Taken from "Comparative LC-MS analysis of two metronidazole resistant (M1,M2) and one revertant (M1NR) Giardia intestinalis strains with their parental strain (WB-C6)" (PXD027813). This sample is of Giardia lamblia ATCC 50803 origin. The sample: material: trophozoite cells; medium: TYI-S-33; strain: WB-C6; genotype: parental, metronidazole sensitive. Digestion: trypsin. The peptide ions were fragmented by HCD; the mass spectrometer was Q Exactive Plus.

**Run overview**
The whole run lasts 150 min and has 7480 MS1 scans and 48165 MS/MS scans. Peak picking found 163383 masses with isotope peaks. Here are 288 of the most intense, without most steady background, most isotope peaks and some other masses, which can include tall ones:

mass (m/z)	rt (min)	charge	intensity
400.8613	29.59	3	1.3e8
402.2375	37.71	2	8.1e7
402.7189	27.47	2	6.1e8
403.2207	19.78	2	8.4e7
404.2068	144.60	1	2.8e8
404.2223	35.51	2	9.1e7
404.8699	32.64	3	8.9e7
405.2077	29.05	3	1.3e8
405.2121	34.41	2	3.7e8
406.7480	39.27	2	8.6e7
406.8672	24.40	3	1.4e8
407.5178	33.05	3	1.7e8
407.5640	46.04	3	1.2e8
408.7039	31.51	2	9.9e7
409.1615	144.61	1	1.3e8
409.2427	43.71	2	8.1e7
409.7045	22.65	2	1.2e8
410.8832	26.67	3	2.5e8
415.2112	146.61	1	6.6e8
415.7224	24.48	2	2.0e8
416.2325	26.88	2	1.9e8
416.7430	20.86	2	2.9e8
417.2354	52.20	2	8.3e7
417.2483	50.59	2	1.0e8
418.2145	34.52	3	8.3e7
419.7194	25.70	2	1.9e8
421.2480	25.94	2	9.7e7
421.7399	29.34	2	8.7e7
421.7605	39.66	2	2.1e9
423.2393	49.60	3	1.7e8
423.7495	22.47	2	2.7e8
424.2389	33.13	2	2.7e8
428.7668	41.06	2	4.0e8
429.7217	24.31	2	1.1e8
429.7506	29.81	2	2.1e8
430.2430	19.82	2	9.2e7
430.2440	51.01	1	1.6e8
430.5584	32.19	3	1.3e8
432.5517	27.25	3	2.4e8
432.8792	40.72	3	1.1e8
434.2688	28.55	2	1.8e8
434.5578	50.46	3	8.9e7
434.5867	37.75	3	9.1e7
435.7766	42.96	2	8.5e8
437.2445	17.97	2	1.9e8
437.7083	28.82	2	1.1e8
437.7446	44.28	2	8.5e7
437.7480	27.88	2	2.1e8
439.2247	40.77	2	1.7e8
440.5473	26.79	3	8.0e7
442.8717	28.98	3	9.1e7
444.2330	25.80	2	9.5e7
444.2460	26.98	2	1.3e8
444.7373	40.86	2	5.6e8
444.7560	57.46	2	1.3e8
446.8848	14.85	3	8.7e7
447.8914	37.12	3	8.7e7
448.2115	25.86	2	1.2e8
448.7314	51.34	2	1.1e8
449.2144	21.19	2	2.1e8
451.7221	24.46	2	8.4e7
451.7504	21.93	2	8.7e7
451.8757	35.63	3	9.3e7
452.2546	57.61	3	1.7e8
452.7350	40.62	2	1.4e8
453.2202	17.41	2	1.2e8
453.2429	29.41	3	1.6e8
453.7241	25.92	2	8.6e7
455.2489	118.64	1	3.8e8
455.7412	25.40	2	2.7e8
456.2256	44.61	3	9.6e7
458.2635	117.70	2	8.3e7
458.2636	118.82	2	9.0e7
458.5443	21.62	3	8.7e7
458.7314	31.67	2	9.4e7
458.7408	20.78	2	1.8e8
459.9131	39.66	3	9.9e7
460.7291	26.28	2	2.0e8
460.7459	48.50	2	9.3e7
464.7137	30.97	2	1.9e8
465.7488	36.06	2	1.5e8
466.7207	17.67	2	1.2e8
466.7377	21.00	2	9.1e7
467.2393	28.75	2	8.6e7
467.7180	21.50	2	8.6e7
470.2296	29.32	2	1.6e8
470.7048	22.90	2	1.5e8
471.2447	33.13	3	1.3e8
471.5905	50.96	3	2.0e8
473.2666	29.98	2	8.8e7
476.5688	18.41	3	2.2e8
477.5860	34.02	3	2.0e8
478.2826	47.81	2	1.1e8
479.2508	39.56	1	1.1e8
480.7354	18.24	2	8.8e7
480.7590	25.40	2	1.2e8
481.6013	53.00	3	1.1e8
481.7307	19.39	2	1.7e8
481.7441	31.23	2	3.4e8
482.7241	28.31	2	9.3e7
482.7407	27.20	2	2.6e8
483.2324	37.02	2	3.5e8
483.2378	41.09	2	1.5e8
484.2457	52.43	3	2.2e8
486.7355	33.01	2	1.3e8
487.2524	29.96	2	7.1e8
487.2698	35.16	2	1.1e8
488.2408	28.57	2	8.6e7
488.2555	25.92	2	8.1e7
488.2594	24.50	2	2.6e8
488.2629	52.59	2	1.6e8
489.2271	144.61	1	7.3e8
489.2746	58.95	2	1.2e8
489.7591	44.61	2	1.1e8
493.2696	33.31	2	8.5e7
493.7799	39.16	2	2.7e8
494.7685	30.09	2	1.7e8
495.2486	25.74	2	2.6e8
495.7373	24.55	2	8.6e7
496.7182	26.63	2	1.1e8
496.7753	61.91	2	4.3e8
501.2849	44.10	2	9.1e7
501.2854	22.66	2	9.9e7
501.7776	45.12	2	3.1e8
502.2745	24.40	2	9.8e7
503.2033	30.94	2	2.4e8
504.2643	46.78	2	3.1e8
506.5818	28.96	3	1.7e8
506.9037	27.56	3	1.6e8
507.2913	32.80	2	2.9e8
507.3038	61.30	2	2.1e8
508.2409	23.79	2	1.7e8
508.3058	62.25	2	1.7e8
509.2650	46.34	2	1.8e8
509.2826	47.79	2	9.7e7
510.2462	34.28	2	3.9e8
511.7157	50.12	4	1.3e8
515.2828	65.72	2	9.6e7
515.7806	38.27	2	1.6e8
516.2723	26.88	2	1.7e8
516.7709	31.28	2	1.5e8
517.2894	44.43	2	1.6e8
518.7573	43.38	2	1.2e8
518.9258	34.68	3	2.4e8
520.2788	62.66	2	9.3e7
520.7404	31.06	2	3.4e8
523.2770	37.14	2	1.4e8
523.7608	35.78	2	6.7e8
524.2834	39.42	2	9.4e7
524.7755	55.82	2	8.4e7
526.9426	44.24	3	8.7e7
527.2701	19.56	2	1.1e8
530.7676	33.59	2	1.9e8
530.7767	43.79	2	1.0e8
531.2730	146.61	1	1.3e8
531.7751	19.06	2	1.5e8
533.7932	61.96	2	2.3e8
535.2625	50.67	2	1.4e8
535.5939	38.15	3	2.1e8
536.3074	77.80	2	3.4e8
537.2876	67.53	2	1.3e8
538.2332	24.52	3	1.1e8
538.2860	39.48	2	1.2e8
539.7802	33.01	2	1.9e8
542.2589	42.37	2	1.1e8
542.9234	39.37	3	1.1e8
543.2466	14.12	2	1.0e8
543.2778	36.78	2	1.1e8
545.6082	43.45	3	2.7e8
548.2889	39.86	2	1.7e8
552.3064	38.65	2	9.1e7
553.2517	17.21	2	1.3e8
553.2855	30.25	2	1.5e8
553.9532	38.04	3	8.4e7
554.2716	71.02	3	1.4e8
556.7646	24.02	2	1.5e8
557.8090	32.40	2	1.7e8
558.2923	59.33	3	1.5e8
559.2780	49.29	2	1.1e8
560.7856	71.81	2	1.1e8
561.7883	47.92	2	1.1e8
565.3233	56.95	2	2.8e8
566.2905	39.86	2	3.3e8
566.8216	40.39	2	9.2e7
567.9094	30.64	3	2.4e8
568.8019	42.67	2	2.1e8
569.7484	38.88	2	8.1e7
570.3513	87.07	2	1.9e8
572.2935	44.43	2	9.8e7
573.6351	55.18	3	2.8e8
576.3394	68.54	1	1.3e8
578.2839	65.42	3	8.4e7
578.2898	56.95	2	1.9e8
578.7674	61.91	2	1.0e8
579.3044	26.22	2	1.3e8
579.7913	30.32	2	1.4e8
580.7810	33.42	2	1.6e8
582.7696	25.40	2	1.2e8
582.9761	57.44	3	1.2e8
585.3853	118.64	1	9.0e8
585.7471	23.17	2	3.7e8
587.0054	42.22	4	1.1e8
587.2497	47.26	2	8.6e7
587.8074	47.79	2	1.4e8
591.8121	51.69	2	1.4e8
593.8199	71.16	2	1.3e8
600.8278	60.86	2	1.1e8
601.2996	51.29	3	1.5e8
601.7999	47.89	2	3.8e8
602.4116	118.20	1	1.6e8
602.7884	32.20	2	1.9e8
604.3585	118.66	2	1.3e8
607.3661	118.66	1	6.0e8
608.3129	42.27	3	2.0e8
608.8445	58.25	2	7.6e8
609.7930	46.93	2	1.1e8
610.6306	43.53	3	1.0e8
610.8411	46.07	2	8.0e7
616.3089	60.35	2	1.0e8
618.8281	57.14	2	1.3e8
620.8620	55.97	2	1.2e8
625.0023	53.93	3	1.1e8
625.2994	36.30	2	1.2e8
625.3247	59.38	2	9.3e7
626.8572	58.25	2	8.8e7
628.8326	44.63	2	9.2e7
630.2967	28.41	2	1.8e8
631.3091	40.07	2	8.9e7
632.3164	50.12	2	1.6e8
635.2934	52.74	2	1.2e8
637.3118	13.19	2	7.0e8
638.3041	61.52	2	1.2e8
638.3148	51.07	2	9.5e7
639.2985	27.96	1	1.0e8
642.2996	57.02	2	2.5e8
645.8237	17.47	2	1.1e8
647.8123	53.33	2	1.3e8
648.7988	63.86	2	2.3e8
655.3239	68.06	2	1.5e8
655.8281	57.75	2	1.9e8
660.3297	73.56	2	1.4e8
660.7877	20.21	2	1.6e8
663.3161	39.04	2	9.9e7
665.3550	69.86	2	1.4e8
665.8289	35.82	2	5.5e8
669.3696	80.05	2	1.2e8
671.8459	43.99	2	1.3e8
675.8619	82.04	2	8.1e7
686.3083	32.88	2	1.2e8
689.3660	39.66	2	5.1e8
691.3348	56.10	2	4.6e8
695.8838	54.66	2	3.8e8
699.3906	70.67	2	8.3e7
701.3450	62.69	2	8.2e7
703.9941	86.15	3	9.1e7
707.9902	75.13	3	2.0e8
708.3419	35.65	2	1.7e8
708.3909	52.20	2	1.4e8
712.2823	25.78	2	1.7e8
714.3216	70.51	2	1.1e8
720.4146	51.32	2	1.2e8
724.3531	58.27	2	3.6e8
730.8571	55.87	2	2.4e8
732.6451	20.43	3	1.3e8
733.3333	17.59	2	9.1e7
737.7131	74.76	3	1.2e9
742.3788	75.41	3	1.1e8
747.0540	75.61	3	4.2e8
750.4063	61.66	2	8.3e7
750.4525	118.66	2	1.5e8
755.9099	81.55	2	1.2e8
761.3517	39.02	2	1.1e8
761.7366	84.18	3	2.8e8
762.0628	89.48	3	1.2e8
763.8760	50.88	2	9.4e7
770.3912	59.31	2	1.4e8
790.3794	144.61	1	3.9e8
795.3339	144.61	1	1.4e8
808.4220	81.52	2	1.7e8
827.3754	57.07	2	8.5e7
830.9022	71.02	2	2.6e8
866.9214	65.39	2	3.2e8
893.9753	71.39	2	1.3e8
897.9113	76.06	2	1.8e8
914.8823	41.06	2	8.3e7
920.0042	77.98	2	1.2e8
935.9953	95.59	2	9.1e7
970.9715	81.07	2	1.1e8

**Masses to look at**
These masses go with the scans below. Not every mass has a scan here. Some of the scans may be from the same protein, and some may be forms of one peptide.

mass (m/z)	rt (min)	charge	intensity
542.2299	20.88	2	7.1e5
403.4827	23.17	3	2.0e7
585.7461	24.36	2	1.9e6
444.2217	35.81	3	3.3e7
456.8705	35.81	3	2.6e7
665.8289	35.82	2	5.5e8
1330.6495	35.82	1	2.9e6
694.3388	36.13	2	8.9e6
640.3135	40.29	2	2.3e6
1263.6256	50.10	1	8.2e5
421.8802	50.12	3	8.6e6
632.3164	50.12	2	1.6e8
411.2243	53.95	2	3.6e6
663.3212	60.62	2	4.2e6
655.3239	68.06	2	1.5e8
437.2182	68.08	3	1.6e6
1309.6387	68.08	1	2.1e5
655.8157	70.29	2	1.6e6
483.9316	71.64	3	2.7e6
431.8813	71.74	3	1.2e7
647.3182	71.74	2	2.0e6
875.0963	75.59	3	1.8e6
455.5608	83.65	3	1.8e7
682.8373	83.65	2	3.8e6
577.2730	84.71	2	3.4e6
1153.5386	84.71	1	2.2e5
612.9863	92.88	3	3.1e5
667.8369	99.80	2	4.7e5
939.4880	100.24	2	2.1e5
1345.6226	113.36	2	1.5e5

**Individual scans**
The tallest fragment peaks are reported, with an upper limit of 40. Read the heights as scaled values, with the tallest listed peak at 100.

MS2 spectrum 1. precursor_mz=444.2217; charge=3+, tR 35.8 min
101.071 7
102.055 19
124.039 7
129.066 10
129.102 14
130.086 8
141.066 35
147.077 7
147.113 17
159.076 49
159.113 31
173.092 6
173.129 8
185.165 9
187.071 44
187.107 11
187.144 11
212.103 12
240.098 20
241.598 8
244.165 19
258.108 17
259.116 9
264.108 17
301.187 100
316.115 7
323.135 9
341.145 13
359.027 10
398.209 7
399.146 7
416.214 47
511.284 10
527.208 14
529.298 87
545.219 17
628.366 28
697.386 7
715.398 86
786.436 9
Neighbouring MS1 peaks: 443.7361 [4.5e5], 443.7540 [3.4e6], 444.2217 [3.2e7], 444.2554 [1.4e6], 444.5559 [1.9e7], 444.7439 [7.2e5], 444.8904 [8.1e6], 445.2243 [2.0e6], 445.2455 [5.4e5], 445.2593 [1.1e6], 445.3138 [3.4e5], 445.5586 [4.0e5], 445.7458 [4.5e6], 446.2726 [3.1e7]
Best match: GEEQTASVIDGPK - 0.99
Marked peaks:
imm Q: 101.07
imm E: 102.06
y1-H2O: 129.10
y1-NH3: 130.09
y1: 147.11
a2: 159.08
internal SV-CO: 159.11
internal TA: 173.09
b2: 187.07
internal SV: 187.11
internal EQ-H2O: 240.10
y2: 244.17
internal EQ: 258.11
y3: 301.19
b3: 316.12
y4: 416.21
y5-H2O: 511.28
b5-H2O: 527.21
y5: 529.30
b5: 545.22
y6: 628.37
y7-H2O: 697.39
y7: 715.40
y8: 786.44

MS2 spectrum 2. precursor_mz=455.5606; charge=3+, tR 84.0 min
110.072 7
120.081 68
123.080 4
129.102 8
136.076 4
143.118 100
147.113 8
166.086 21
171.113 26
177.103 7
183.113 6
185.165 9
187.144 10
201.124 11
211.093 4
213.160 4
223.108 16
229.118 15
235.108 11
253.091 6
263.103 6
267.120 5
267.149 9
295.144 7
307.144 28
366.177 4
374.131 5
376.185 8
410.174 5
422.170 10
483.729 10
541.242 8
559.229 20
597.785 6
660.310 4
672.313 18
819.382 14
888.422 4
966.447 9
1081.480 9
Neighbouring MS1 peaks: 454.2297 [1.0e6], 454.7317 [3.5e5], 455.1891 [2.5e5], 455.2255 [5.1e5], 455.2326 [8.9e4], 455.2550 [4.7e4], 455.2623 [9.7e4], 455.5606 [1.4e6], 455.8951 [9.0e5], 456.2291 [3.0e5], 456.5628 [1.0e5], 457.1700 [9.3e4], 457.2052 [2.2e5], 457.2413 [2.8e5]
Best match: AVLDFFLHDC(cam)K - 0.99
Marked peaks:
imm H: 110.07
imm F: 120.08
y1-H2O: 129.10
a2: 143.12
y1: 147.11
b2: 171.11
internal VL-CO: 185.17
internal LD-CO: 201.12
internal VL: 213.16
internal LD: 229.12
internal DF-CO: 235.11
internal HD: 253.09
internal DF: 263.10
internal FF-CO: 267.15
internal FF: 295.14
y2: 307.14
internal LHD: 366.18
internal LDF: 376.19
internal DFF: 410.17
y3: 422.17
y7²⁺: 483.73
y8²⁺: 541.24
y4: 559.23
y9²⁺: 597.79
y5: 672.31
y6: 819.38
y7: 966.45
y8: 1081.48

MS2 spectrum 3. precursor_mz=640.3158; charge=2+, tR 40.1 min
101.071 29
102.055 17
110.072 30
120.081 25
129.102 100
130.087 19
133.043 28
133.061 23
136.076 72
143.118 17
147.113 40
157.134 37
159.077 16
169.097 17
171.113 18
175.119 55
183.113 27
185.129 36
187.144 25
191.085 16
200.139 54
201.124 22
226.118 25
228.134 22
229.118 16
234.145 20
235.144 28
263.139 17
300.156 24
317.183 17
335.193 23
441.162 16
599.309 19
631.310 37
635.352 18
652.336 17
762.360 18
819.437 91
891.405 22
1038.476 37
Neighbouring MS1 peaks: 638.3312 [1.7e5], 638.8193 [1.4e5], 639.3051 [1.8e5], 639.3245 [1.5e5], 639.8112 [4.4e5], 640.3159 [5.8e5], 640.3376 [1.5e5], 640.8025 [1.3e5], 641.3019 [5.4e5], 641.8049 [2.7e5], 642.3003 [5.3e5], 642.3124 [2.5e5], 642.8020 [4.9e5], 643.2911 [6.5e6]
Best match: QVDDAVM(ox)AVTSK - 0.70
Marked peaks:
a1: 101.07
y1-H2O: 129.10
y1-NH3: 130.09
y1: 147.11
a2: 200.14
b2: 228.13
y2: 234.15
y3-H2O: 317.18
y3: 335.19
b4-NH3: 441.16
precursor-H2O²⁺: 631.31
y6: 652.34

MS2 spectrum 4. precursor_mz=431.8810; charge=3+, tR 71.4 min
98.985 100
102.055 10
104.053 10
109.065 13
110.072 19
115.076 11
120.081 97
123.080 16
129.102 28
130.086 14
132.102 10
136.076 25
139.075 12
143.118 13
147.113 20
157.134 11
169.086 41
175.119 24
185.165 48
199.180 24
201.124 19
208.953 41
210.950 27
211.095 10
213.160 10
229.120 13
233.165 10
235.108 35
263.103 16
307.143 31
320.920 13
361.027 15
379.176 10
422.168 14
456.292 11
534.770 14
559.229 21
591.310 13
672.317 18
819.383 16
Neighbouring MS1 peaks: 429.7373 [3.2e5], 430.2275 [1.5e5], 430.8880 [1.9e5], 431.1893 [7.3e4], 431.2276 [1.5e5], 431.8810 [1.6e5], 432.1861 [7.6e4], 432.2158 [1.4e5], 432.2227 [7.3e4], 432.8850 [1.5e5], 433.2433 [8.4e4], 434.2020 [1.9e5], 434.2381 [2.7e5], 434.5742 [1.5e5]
Against scan 2, the neutral mass is about 71.04 Da lighter. The peaks in common include that scan's y1, y2, y3, y4, y5 and y6.
Best match: VLDFFLHDC(cam)K - 0.99
Marked peaks:
imm H: 110.07
imm F: 120.08
y1-H2O: 129.10
y1-NH3: 130.09
y1: 147.11
a2: 185.17
b2: 213.16
y2: 307.14
y3: 422.17
y4: 559.23
y5: 672.32
y6: 819.38

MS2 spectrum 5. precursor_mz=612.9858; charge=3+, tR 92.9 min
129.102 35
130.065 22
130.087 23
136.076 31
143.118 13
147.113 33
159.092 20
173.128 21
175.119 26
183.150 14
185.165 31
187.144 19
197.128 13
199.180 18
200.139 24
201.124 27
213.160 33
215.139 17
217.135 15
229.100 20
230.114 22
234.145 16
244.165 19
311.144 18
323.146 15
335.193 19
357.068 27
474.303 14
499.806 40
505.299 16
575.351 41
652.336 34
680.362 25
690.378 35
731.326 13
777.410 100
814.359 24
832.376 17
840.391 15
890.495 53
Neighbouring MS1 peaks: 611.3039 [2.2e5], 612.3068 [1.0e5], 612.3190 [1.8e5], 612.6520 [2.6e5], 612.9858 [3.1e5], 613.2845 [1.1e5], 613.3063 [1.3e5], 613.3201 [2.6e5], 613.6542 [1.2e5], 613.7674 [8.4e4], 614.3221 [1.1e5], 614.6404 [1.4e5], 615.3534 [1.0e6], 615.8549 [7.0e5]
Best match: VLTPFQVDDAVM(ox)AVTSK - 0.90
Marked peaks:
y1-H2O: 129.10
y1-NH3: 130.09
y1: 147.11
a2: 185.17
b2: 213.16
y2: 234.15
y3: 335.19
y5: 505.30
y6: 652.34

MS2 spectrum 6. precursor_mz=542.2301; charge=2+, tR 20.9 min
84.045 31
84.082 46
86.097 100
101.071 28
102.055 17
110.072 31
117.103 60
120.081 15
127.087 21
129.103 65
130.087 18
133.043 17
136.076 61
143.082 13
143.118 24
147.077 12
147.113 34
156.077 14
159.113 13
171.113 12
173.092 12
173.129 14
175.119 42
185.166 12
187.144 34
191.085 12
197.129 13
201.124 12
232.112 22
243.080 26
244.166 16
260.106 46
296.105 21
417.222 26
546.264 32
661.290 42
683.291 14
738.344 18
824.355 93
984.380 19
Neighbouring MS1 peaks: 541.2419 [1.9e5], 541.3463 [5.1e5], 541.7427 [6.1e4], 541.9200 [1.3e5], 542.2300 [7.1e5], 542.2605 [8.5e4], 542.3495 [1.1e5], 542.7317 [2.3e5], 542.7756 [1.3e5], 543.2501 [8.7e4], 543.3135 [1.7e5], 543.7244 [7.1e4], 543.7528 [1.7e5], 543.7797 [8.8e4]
Best match: VC(cam)YDEAGNR - 0.99
Marked peaks:
imm E-H2O: 84.05
imm E: 102.06
imm C(cam): 133.04
imm Y: 136.08
y1: 175.12
a2: 232.11
b2: 260.11
y4: 417.22
y5: 546.26
y6: 661.29
y7: 824.36
y8: 984.38

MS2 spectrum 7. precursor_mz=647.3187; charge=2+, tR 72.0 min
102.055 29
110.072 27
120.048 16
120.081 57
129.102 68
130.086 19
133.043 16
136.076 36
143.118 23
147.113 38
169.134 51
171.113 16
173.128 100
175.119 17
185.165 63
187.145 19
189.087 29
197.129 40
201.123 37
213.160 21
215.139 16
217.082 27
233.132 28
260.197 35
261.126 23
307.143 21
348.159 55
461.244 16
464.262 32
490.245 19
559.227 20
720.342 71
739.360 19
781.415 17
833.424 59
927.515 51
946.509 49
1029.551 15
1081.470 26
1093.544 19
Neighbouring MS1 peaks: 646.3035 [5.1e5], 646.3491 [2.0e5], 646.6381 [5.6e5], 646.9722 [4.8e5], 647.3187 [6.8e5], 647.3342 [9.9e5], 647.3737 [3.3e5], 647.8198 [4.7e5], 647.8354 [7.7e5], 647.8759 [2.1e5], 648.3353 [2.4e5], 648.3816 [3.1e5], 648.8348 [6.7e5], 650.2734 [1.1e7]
Same neutral mass as scan 4, at another charge. Recurring here: that scan's b2, y1, y2 and y4.
Best match: VLDFFLHDC(cam)K - 0.65
Marked peaks:
imm H: 110.07
imm F: 120.08
y1-H2O: 129.10
y1-NH3: 130.09
imm C(cam): 133.04
y1: 147.11
a2: 185.17
b2: 213.16
y2: 307.14
y4: 559.23
y8: 1081.47

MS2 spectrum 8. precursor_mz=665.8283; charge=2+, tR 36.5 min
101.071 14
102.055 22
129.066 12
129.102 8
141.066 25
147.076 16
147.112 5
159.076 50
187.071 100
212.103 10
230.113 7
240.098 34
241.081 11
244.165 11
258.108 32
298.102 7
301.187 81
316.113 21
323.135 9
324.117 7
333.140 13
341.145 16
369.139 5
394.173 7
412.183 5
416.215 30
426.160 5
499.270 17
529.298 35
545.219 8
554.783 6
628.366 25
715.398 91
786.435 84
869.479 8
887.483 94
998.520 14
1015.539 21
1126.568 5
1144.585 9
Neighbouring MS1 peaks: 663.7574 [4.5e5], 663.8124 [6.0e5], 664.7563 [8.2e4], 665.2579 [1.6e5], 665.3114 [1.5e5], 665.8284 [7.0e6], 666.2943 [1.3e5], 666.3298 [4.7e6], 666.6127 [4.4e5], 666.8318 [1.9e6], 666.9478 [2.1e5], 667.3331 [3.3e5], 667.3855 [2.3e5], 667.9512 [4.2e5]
Same neutral mass as scan 1, in a different charge state. Shared peaks include scan 1's y1, y2, y3, y4, y5, y6, y7 and y8.
Best match: GEEQTASVIDGPK - 0.99
Marked peaks:
imm Q: 101.07
imm E: 102.06
y1-H2O: 129.10
y1: 147.11
a2: 159.08
b2: 187.07
internal QT-H2O: 212.10
internal QT: 230.11
internal EQ-H2O: 240.10
y2: 244.17
internal EQ: 258.11
b3-H2O: 298.10
y3: 301.19
b3: 316.11
y4: 416.22
b4-H2O: 426.16
y10-H2O²⁺: 499.27
y5: 529.30
b5: 545.22
y6: 628.37
y7: 715.40
y8: 786.44
y9-H2O: 869.48
y9: 887.48
y10-NH3: 998.52
y10: 1015.54
y11-H2O: 1126.57
y11: 1144.59

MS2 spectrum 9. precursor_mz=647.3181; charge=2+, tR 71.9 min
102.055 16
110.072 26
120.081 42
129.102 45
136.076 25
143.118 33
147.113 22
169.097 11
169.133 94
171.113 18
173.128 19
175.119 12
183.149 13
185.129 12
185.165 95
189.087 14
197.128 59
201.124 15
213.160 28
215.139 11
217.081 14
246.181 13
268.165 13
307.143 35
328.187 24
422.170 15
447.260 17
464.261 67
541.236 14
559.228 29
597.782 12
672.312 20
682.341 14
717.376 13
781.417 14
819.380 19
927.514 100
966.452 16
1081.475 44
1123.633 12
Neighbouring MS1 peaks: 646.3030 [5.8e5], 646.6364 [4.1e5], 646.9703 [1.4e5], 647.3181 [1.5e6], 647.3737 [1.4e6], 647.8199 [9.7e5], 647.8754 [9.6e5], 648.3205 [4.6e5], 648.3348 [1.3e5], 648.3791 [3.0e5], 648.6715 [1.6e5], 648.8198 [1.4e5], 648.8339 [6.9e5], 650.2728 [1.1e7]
The same neutral mass as scan 4, in a different charge state and at about the same time. Recurring here: scan 4's b2, y1, y2, y3, y4, y5 and y6.
Best match: VLDFFLHDC(cam)K - 0.99
Marked peaks:
imm H: 110.07
imm F: 120.08
y1-H2O: 129.10
y1: 147.11
a2: 185.17
b2: 213.16
y2: 307.14
b3: 328.19
y3: 422.17
y8²⁺: 541.24
y4: 559.23
y9²⁺: 597.78
y5: 672.31
y6: 819.38
y7: 966.45
y8: 1081.48

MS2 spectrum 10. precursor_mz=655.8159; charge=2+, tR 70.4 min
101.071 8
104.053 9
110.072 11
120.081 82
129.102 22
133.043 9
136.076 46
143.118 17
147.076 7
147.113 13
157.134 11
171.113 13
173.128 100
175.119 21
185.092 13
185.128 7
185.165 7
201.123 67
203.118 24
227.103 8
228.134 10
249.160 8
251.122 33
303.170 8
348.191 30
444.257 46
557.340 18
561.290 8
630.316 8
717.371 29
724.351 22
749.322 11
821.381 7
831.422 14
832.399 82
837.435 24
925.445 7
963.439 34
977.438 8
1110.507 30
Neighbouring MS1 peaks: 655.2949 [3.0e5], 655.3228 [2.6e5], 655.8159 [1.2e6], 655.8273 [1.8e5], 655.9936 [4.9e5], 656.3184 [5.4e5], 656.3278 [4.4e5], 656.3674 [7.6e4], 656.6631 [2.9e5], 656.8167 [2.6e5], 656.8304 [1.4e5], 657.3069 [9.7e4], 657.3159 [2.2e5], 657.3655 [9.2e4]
Best match: SIFMN(deam)C(cam)LPATR - 0.99
Marked peaks:
imm M: 104.05
imm F: 120.08
imm C(cam): 133.04
a2: 173.13
y1: 175.12
b2: 201.12
b3: 348.19
y4: 444.26
y5: 557.34
y6: 717.37
y7: 832.40
y8: 963.44
y9: 1110.51

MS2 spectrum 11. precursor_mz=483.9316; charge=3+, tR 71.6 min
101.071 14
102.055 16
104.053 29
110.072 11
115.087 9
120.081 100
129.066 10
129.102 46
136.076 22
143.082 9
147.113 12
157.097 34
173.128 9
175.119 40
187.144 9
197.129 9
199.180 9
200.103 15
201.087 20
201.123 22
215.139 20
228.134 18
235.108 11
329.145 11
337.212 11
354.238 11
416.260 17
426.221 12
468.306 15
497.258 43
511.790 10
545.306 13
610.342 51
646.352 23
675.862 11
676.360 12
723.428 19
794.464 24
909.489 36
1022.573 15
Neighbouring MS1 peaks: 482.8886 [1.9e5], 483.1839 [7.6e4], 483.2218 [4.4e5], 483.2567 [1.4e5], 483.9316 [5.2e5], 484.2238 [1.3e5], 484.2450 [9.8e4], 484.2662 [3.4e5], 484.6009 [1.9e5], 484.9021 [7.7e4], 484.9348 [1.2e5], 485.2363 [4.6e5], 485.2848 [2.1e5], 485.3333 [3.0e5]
Best match: VGAAELDALLANHR - 0.99
Marked peaks:
internal GA-CO: 101.07
imm E: 102.06
imm H: 110.07
internal AA-CO: 115.09
internal GA: 129.07
a2: 129.10
internal AA: 143.08
b2: 157.10
y1: 175.12
internal GAA: 200.10
internal AE: 201.09
b3: 228.13
internal GAAE: 329.15
y3: 426.22
y4: 497.26
y9²⁺: 511.79
y5: 610.34
y13²⁺: 675.86
y13²⁺ iso1: 676.36
y6: 723.43
y7: 794.46
y8: 909.49
y9: 1022.57

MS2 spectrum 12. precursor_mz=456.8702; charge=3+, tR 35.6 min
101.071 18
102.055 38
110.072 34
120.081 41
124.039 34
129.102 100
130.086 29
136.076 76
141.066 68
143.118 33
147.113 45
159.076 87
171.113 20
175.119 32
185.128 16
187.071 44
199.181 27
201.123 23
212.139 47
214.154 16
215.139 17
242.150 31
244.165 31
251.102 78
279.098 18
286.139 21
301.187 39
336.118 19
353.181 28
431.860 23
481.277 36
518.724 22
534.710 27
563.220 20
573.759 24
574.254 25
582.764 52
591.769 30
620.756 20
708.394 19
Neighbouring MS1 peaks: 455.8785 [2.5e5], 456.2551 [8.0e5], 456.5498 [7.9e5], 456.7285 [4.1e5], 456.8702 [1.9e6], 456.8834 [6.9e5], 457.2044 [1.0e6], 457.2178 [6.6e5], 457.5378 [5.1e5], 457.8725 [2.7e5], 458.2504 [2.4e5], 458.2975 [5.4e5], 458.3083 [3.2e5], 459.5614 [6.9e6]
Best match: GEEQTASVIDGPK + a calcium ion in place of two protons (+37.947 Da) (site open) - 0.40
Marked peaks:
imm Q: 101.07
imm E: 102.06
y1-H2O: 129.10
y1-NH3: 130.09
y1: 147.11
a2: 159.08
b2: 187.07
y2: 244.17
y3: 301.19
y11-H2O²⁺: 582.76
y11²⁺: 591.77

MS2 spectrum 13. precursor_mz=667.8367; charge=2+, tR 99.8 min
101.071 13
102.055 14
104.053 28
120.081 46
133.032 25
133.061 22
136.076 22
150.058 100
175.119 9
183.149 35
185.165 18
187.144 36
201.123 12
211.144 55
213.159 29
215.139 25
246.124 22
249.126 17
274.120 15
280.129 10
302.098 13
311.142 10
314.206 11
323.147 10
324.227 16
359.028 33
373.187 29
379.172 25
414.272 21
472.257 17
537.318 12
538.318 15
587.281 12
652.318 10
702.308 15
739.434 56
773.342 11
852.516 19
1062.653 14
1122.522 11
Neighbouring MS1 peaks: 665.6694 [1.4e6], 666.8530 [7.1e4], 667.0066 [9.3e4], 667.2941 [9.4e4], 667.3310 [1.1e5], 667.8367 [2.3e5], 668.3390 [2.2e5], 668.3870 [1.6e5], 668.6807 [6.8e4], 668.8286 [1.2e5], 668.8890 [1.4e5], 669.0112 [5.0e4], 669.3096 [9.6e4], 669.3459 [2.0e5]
Best match: VLTPFQVDDAVM - 0.70
Marked peaks:
imm Q: 101.07
imm M: 104.05
imm F: 120.08
y1: 150.06
a2: 185.17
b2: 213.16
y2: 249.13
internal DDA: 302.10
b3: 314.21
internal PFQ: 373.19
internal PFQV: 472.26
internal PFQVD: 587.28
internal PFQVDD: 702.31
y10: 1122.52

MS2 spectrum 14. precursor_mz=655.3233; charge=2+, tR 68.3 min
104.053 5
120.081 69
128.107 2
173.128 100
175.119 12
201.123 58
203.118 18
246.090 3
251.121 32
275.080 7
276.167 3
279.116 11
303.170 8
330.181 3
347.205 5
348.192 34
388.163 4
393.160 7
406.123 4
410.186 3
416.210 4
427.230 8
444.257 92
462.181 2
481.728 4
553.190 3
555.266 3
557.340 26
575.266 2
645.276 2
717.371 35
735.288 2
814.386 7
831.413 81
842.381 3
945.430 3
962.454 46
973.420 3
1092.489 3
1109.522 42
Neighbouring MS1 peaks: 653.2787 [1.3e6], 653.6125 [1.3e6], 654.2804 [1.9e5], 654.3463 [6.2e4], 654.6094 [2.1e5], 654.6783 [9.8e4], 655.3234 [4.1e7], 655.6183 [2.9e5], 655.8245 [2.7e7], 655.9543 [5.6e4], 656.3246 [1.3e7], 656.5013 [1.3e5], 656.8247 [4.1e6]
Compared with scan 10, this peptide measures about 0.99 Da lighter. Recurring here: scan 10's b2, b3, y1, y4, y5 and y6. Moved by the same mass: scan 10's y7 to 831.41, y8 to 962.45, y9 to 1109.52.
Best match: SIFMNC(cam)LPATR - 0.99
Marked peaks:
imm M: 104.05
imm F: 120.08
a2: 173.13
y1: 175.12
b2: 201.12
internal MN: 246.09
internal FM-CO: 251.12
internal NC(cam): 275.08
y2: 276.17
internal FM: 279.12
b3-H2O: 330.18
y3: 347.21
b3: 348.19
internal NC(cam)L: 388.16
internal FMN: 393.16
internal MNC(cam): 406.12
y7²⁺: 416.21
y4-NH3: 427.23
y4: 444.26
y8²⁺: 481.73
internal FMNC(cam): 553.19
y9²⁺: 555.27
y5: 557.34
b5-H2O: 575.27
y6: 717.37
b6-H2O: 735.29
y7-NH3: 814.39
y7: 831.41
b8-H2O: 945.43
y8: 962.45
y9-NH3: 1092.49
y9: 1109.52

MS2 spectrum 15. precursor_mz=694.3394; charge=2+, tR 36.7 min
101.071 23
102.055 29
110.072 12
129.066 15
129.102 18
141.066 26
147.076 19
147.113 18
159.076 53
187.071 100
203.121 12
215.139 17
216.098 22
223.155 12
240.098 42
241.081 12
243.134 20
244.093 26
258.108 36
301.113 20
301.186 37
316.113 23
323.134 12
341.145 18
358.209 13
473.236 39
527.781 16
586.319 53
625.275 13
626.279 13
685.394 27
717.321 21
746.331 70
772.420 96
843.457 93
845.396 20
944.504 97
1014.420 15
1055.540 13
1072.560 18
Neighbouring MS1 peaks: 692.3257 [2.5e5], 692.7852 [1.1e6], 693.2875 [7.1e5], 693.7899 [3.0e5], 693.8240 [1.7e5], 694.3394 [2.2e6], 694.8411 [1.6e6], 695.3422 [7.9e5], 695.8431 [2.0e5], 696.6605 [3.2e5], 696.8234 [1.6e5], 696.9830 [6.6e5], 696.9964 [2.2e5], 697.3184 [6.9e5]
Compared with scan 1, this peptide measures about 57.02 Da heavier. The peaks in common include that scan's b2, b3, y1 and y3. Moved by the same mass: that scan's y4 to 473.24, y5 to 586.32, y6 to 685.39, y7 to 772.42, y8 to 843.46.
Best match: GEEQTASVID(cam)GPK - 0.55
Marked peaks:
imm Q: 101.07
imm E: 102.06
y1-H2O: 129.10
y1: 147.11
a2: 159.08
b2: 187.07
internal EQ-H2O: 240.10
internal EQ: 258.11
y3: 301.19
b3: 316.11
y4: 473.24
y10-H2O²⁺: 527.78
y5: 586.32
y6: 685.39
y7: 772.42
y8: 843.46
y9: 944.50
y10-NH3: 1055.54
y10: 1072.56

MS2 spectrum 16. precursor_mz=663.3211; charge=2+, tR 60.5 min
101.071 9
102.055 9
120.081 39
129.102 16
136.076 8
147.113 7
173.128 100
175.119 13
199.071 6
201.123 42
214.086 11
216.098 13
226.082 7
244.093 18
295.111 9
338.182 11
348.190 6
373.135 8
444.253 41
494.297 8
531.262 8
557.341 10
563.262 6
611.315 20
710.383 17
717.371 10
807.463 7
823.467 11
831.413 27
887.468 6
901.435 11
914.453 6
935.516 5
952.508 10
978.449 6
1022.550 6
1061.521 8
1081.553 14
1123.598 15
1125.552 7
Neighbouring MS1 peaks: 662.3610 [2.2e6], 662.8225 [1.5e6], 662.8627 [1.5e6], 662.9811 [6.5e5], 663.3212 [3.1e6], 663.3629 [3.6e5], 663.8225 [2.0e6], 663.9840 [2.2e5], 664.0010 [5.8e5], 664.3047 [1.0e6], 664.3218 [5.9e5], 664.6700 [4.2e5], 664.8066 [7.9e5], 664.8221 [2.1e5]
Compared with scan 14, this peptide measures about 16.00 Da heavier. Recurring here: scan 14's b2, b3, y1, y4, y5, y6 and y7. Shifted by that mass, divided by the ion's charge: scan 14's y8 to 978.45, y9²⁺ to 563.26.
Best match: SIFM(ox)NC(cam)LPATR - 0.99
Marked peaks:
imm F: 120.08
a2: 173.13
y1: 175.12
b2: 201.12
internal FM(ox): 295.11
b3: 348.19
y4: 444.25
y9-CH4SO²⁺: 531.26
y5: 557.34
y9²⁺: 563.26
y6: 717.37
y7: 831.41
y8-CH4SO: 914.45
y8: 978.45
y9-CH4SO: 1061.52
Likely co-fragmented peptide: NEEELVTFTSR/2 at m/z 662.82, with b2 244.09, b3 373.14, y5 611.32, y6 710.38, y7 823.47, y8 952.51, y9 1081.55

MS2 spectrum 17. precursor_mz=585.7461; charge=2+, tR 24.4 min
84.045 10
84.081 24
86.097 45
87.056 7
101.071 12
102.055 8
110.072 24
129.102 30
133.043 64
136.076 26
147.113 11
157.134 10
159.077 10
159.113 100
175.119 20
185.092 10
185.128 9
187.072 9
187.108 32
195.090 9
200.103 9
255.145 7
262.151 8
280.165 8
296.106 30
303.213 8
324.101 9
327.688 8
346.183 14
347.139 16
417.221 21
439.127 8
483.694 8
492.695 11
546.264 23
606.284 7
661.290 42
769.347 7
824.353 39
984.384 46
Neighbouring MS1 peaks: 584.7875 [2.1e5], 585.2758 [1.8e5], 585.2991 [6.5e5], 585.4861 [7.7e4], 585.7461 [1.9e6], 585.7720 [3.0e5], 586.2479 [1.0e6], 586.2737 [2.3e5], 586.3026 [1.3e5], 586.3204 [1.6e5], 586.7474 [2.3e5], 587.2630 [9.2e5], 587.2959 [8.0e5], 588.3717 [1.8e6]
Compared with scan 6, the neutral mass is about 87.03 Da heavier. The peaks in common include that scan's y1, y4, y5, y6, y7 and y8. Shifted by that mass: that scan's b2 to 347.14 (b3 here).
Best match: SVC(cam)YDEAGNR - 0.99
Marked peaks:
imm E-H2O: 84.05
imm N: 87.06
imm E: 102.06
imm C(cam): 133.04
imm Y: 136.08
a2: 159.11
y1: 175.12
b2: 187.11
internal C(cam)Y-CO: 296.11
internal C(cam)Y: 324.10
y3: 346.18
b3: 347.14
y4: 417.22
internal C(cam)YD: 439.13
y8-H2O²⁺: 483.69
y8²⁺: 492.70
y5: 546.26
y6: 661.29
y7: 824.35
y8: 984.38

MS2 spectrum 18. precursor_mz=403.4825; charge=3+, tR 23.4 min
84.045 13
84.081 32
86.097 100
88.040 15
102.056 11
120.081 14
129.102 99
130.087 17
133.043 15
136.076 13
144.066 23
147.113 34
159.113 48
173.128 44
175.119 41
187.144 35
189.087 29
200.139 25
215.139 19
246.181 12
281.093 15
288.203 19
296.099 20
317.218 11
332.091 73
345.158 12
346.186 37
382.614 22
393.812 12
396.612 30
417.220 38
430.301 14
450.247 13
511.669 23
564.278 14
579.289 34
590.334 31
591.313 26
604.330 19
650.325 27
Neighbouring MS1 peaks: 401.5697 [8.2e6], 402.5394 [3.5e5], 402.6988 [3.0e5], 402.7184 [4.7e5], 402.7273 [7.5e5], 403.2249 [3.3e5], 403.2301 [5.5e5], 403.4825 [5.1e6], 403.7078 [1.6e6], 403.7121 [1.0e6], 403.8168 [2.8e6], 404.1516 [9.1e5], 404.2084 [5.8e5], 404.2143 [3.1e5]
Best match: SVC(cam)YDEAGNR with a calcium ion in place of two protons (+37.947 Da) (unlocalised) - 0.40
Marked peaks:
imm E-H2O: 84.05
imm E: 102.06
imm C(cam): 133.04
imm Y: 136.08
a2: 159.11
y1: 175.12
y3: 346.19
y4: 417.22
y8²⁺: 511.67

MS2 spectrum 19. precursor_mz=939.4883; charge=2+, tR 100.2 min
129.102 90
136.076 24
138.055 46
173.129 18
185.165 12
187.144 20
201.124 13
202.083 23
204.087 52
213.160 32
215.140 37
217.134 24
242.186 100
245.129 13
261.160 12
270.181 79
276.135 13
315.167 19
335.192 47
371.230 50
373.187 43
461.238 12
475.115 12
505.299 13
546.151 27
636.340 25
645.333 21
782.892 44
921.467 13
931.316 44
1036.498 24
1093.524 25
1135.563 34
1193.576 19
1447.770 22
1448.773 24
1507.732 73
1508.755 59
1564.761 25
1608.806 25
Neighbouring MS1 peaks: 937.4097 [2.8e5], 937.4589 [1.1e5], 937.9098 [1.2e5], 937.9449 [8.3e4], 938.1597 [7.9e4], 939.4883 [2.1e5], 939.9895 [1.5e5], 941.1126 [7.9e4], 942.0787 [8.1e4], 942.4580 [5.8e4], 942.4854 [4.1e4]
Best match: unidentified

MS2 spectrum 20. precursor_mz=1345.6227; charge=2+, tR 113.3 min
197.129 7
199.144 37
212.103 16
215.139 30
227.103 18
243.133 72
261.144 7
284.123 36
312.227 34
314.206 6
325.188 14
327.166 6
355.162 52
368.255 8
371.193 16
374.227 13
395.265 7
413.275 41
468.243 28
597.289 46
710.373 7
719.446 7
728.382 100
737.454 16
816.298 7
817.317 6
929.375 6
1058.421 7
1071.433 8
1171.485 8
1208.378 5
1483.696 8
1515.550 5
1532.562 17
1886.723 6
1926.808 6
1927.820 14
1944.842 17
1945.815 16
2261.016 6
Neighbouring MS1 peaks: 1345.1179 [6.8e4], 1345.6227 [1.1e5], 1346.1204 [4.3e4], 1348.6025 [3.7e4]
Best match: no peptide assigned

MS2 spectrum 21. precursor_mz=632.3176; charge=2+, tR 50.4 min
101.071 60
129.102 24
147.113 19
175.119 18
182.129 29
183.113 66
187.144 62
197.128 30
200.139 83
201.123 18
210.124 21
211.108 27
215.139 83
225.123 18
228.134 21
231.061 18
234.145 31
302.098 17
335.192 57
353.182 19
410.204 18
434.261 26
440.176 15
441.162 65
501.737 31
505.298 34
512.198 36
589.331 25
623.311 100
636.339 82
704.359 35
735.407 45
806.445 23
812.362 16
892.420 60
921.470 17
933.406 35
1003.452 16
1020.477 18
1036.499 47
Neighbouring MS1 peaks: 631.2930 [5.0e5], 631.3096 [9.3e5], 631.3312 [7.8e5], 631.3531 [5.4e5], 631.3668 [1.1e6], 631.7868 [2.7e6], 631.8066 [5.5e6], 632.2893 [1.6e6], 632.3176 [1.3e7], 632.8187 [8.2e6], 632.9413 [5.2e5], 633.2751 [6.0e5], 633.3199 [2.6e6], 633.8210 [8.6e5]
Compared with scan 5, the neutral mass is about 573.31 Da lighter. The peaks in common include that scan's y1, y2, y3 and y5.
Best match: QVDDAVMAVTSK - 0.99
Marked peaks:
a1: 101.07
y1-H2O: 129.10
y1: 147.11
internal VT-H2O: 183.11
a2: 200.14
internal VT: 201.12
b2-H2O: 210.12
b2-NH3: 211.11
b2: 228.13
internal DD: 231.06
y2: 234.15
internal DDA: 302.10
y3: 335.19
y4: 434.26
b4-H2O: 440.18
b4-NH3: 441.16
y5: 505.30
b5-NH3: 512.20
precursor-H2O²⁺: 623.31
y6: 636.34
y7: 735.41
y8: 806.45
b8-H2O: 812.36
y9: 921.47
y10: 1036.50

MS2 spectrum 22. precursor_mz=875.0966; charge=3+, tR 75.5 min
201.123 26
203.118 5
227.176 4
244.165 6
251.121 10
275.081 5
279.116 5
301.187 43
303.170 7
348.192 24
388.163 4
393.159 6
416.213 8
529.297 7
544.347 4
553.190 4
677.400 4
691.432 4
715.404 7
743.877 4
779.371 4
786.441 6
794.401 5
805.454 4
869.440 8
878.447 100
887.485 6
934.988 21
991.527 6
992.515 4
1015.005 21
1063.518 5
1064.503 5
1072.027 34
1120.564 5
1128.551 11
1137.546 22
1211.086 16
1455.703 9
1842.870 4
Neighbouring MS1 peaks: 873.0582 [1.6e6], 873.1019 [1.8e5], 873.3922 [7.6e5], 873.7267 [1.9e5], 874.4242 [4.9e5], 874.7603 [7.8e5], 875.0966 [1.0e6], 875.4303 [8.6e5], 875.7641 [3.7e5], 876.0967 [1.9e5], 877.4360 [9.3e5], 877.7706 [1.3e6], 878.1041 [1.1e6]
Best match: SIFMNC(cam)LPATRGEEQTASVIDGPK selected as M+2 - 0.99
Marked peaks:
b2: 201.12
y2: 244.17
internal FM-CO: 251.12
internal NC(cam): 275.08
internal FM: 279.12
y3: 301.19
b3: 348.19
internal NC(cam)L: 388.16
internal FMN: 393.16
y4: 416.21
y5: 529.30
internal FMNC(cam): 553.19
y7: 715.40
y14²⁺: 743.88
y8: 786.44
y15²⁺: 794.40
y17-H2O²⁺: 869.44
y17²⁺: 878.45
y9: 887.49
y18²⁺: 934.99
y19²⁺: 1015.01
y20-NH3²⁺: 1063.52
y20²⁺: 1072.03
y21-H2O²⁺: 1128.55
y21²⁺: 1137.55
y22²⁺: 1211.09

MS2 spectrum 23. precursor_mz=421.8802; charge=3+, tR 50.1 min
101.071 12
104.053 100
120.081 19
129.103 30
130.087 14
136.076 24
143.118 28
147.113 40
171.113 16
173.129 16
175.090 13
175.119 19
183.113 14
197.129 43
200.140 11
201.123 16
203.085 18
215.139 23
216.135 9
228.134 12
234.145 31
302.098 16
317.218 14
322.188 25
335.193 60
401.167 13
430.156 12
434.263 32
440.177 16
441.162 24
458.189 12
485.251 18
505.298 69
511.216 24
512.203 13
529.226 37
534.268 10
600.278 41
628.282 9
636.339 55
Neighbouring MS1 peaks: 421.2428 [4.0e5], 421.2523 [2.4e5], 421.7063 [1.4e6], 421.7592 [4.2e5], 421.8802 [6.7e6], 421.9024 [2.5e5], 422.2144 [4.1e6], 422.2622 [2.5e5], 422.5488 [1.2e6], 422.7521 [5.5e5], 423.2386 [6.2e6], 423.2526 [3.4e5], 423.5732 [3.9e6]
The same neutral mass as scan 21, in a different charge state and at about the same time. Shared peaks include scan 21's b2, y1, y2, y3, y4, y5 and y6.
Best match: QVDDAVMAVTSK - 0.99
Marked peaks:
a1: 101.07
imm M: 104.05
y1-H2O: 129.10
y1-NH3: 130.09
internal AV-CO: 143.12
y1: 147.11
internal AV: 171.11
internal VT-CO: 173.13
internal MA-CO: 175.09
internal VT-H2O: 183.11
a2: 200.14
internal VT: 201.12
internal MA: 203.09
y2-H2O: 216.14
b2: 228.13
y2: 234.15
internal DDA: 302.10
y3: 335.19
internal VDDA: 401.17
y4: 434.26
b4-H2O: 440.18
b4-NH3: 441.16
b4: 458.19
y5: 505.30
b5-H2O: 511.22
b5-NH3: 512.20
b5: 529.23
y6: 636.34

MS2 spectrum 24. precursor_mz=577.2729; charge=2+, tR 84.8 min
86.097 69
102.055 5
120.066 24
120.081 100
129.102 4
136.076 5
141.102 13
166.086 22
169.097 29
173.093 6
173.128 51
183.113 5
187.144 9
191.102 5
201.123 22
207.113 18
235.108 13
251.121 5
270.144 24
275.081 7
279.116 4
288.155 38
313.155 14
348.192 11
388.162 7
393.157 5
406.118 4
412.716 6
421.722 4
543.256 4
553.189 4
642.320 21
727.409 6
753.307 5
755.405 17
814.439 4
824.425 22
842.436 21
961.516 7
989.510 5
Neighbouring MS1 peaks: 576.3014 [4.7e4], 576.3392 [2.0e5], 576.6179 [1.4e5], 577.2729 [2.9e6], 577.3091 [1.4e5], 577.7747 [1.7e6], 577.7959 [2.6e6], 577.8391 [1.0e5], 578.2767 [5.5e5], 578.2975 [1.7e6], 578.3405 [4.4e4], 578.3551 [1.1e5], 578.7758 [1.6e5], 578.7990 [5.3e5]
Compared with scan 14, the neutral mass is about 156.10 Da lighter. Shared peaks include scan 14's b2 and b3. Moved by the same mass: that scan's y2 to 120.07 (y1 here), y3 to 191.10 (y2 here), y4 to 288.16 (y3 here).
Best match: SIFMNC(cam)LPAT - 0.99
Marked peaks:
imm L/I: 86.10
y1-H2O: 102.06
y1: 120.07
imm F: 120.08
internal PA-CO: 141.10
internal PA: 169.10
y2-H2O: 173.09
a2: 173.13
b2-H2O: 183.11
y2: 191.10
b2: 201.12
internal FM-CO: 251.12
y3-H2O: 270.14
internal NC(cam): 275.08
internal FM: 279.12
y3: 288.16
b3: 348.19
internal NC(cam)L: 388.16
internal FMN: 393.16
internal MNC(cam): 406.12
y5-H2O: 543.26
internal FMNC(cam): 553.19
b6: 753.31

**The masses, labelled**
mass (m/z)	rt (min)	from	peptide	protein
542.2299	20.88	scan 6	VC(cam)YDEAGNR	ornithine carbamoyltransferase (E2RTT6)
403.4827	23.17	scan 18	SVC(cam)YDEAGNR with a calcium ion in place of two protons (+37.947 Da) (unlocalised) (only a guess)	ornithine carbamoyltransferase (E2RTT6), if the peptide is right
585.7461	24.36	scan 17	SVC(cam)YDEAGNR	ornithine carbamoyltransferase (E2RTT6)
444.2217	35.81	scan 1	GEEQTASVIDGPK	ornithine carbamoyltransferase (E2RTT6)
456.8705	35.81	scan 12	GEEQTASVIDGPK plus a calcium ion in place of two protons (+37.947 Da), site not determined (only a guess)	ornithine carbamoyltransferase (E2RTT6), if the peptide is right
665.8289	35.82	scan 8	GEEQTASVIDGPK	ornithine carbamoyltransferase (E2RTT6)
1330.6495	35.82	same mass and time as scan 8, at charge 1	GEEQTASVIDGPK	ornithine carbamoyltransferase (E2RTT6)
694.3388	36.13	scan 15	GEEQTASVID(cam)GPK (uncertain)	ornithine carbamoyltransferase (E2RTT6), if the peptide is right
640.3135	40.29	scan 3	QVDDAVM(ox)AVTSK (uncertain)	ornithine carbamoyltransferase (E2RTT6), if the peptide is right
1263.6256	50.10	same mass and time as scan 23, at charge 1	QVDDAVMAVTSK	ornithine carbamoyltransferase (E2RTT6)
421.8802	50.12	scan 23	QVDDAVMAVTSK	ornithine carbamoyltransferase (E2RTT6)
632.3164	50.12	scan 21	QVDDAVMAVTSK	ornithine carbamoyltransferase (E2RTT6)
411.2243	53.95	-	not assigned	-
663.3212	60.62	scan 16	SIFM(ox)NC(cam)LPATR	ornithine carbamoyltransferase (E2RTT6)
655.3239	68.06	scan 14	SIFMNC(cam)LPATR	ornithine carbamoyltransferase (E2RTT6)
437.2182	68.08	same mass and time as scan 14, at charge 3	SIFMNC(cam)LPATR	ornithine carbamoyltransferase (E2RTT6)
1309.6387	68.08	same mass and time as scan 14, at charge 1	SIFMNC(cam)LPATR	ornithine carbamoyltransferase (E2RTT6)
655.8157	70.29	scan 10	SIFMN(deam)C(cam)LPATR	ornithine carbamoyltransferase (E2RTT6)
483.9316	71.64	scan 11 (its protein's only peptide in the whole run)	VGAAELDALLANHR	Skp1 family, dimerization domain-containing protein (A8B5N5) (rests on one peptide)
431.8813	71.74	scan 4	VLDFFLHDC(cam)K	ornithine carbamoyltransferase (E2RTT6)
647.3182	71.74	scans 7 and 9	VLDFFLHDC(cam)K	ornithine carbamoyltransferase (E2RTT6)
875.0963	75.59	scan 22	SIFMNC(cam)LPATRGEEQTASVIDGPK selected as M+2	ornithine carbamoyltransferase (E2RTT6)
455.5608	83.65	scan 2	AVLDFFLHDC(cam)K	ornithine carbamoyltransferase (E2RTT6)
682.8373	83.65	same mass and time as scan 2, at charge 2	AVLDFFLHDC(cam)K	ornithine carbamoyltransferase (E2RTT6)
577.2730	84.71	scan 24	SIFMNC(cam)LPAT	ornithine carbamoyltransferase (E2RTT6)
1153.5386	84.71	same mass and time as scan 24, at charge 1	SIFMNC(cam)LPAT	ornithine carbamoyltransferase (E2RTT6)
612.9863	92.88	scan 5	VLTPFQVDDAVM(ox)AVTSK	ornithine carbamoyltransferase (E2RTT6)
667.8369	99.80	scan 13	VLTPFQVDDAVM (uncertain)	ornithine carbamoyltransferase (E2RTT6), if the peptide is right
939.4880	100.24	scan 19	not assigned	-
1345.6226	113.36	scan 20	not assigned	-

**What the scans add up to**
- Scans 1, 2, 4, 5, 6, 8, 9, 10, 14, 16, 17, 21, 22, 23 and 24: 10 peptides of ornithine carbamoyltransferase (GL50803_0010311, E2RTT6). These scans cover residues 258-274, 276-309 and 315-325 of its 327 residues. Scans 3, 7, 12, 13, 15 and 18 may belong here too.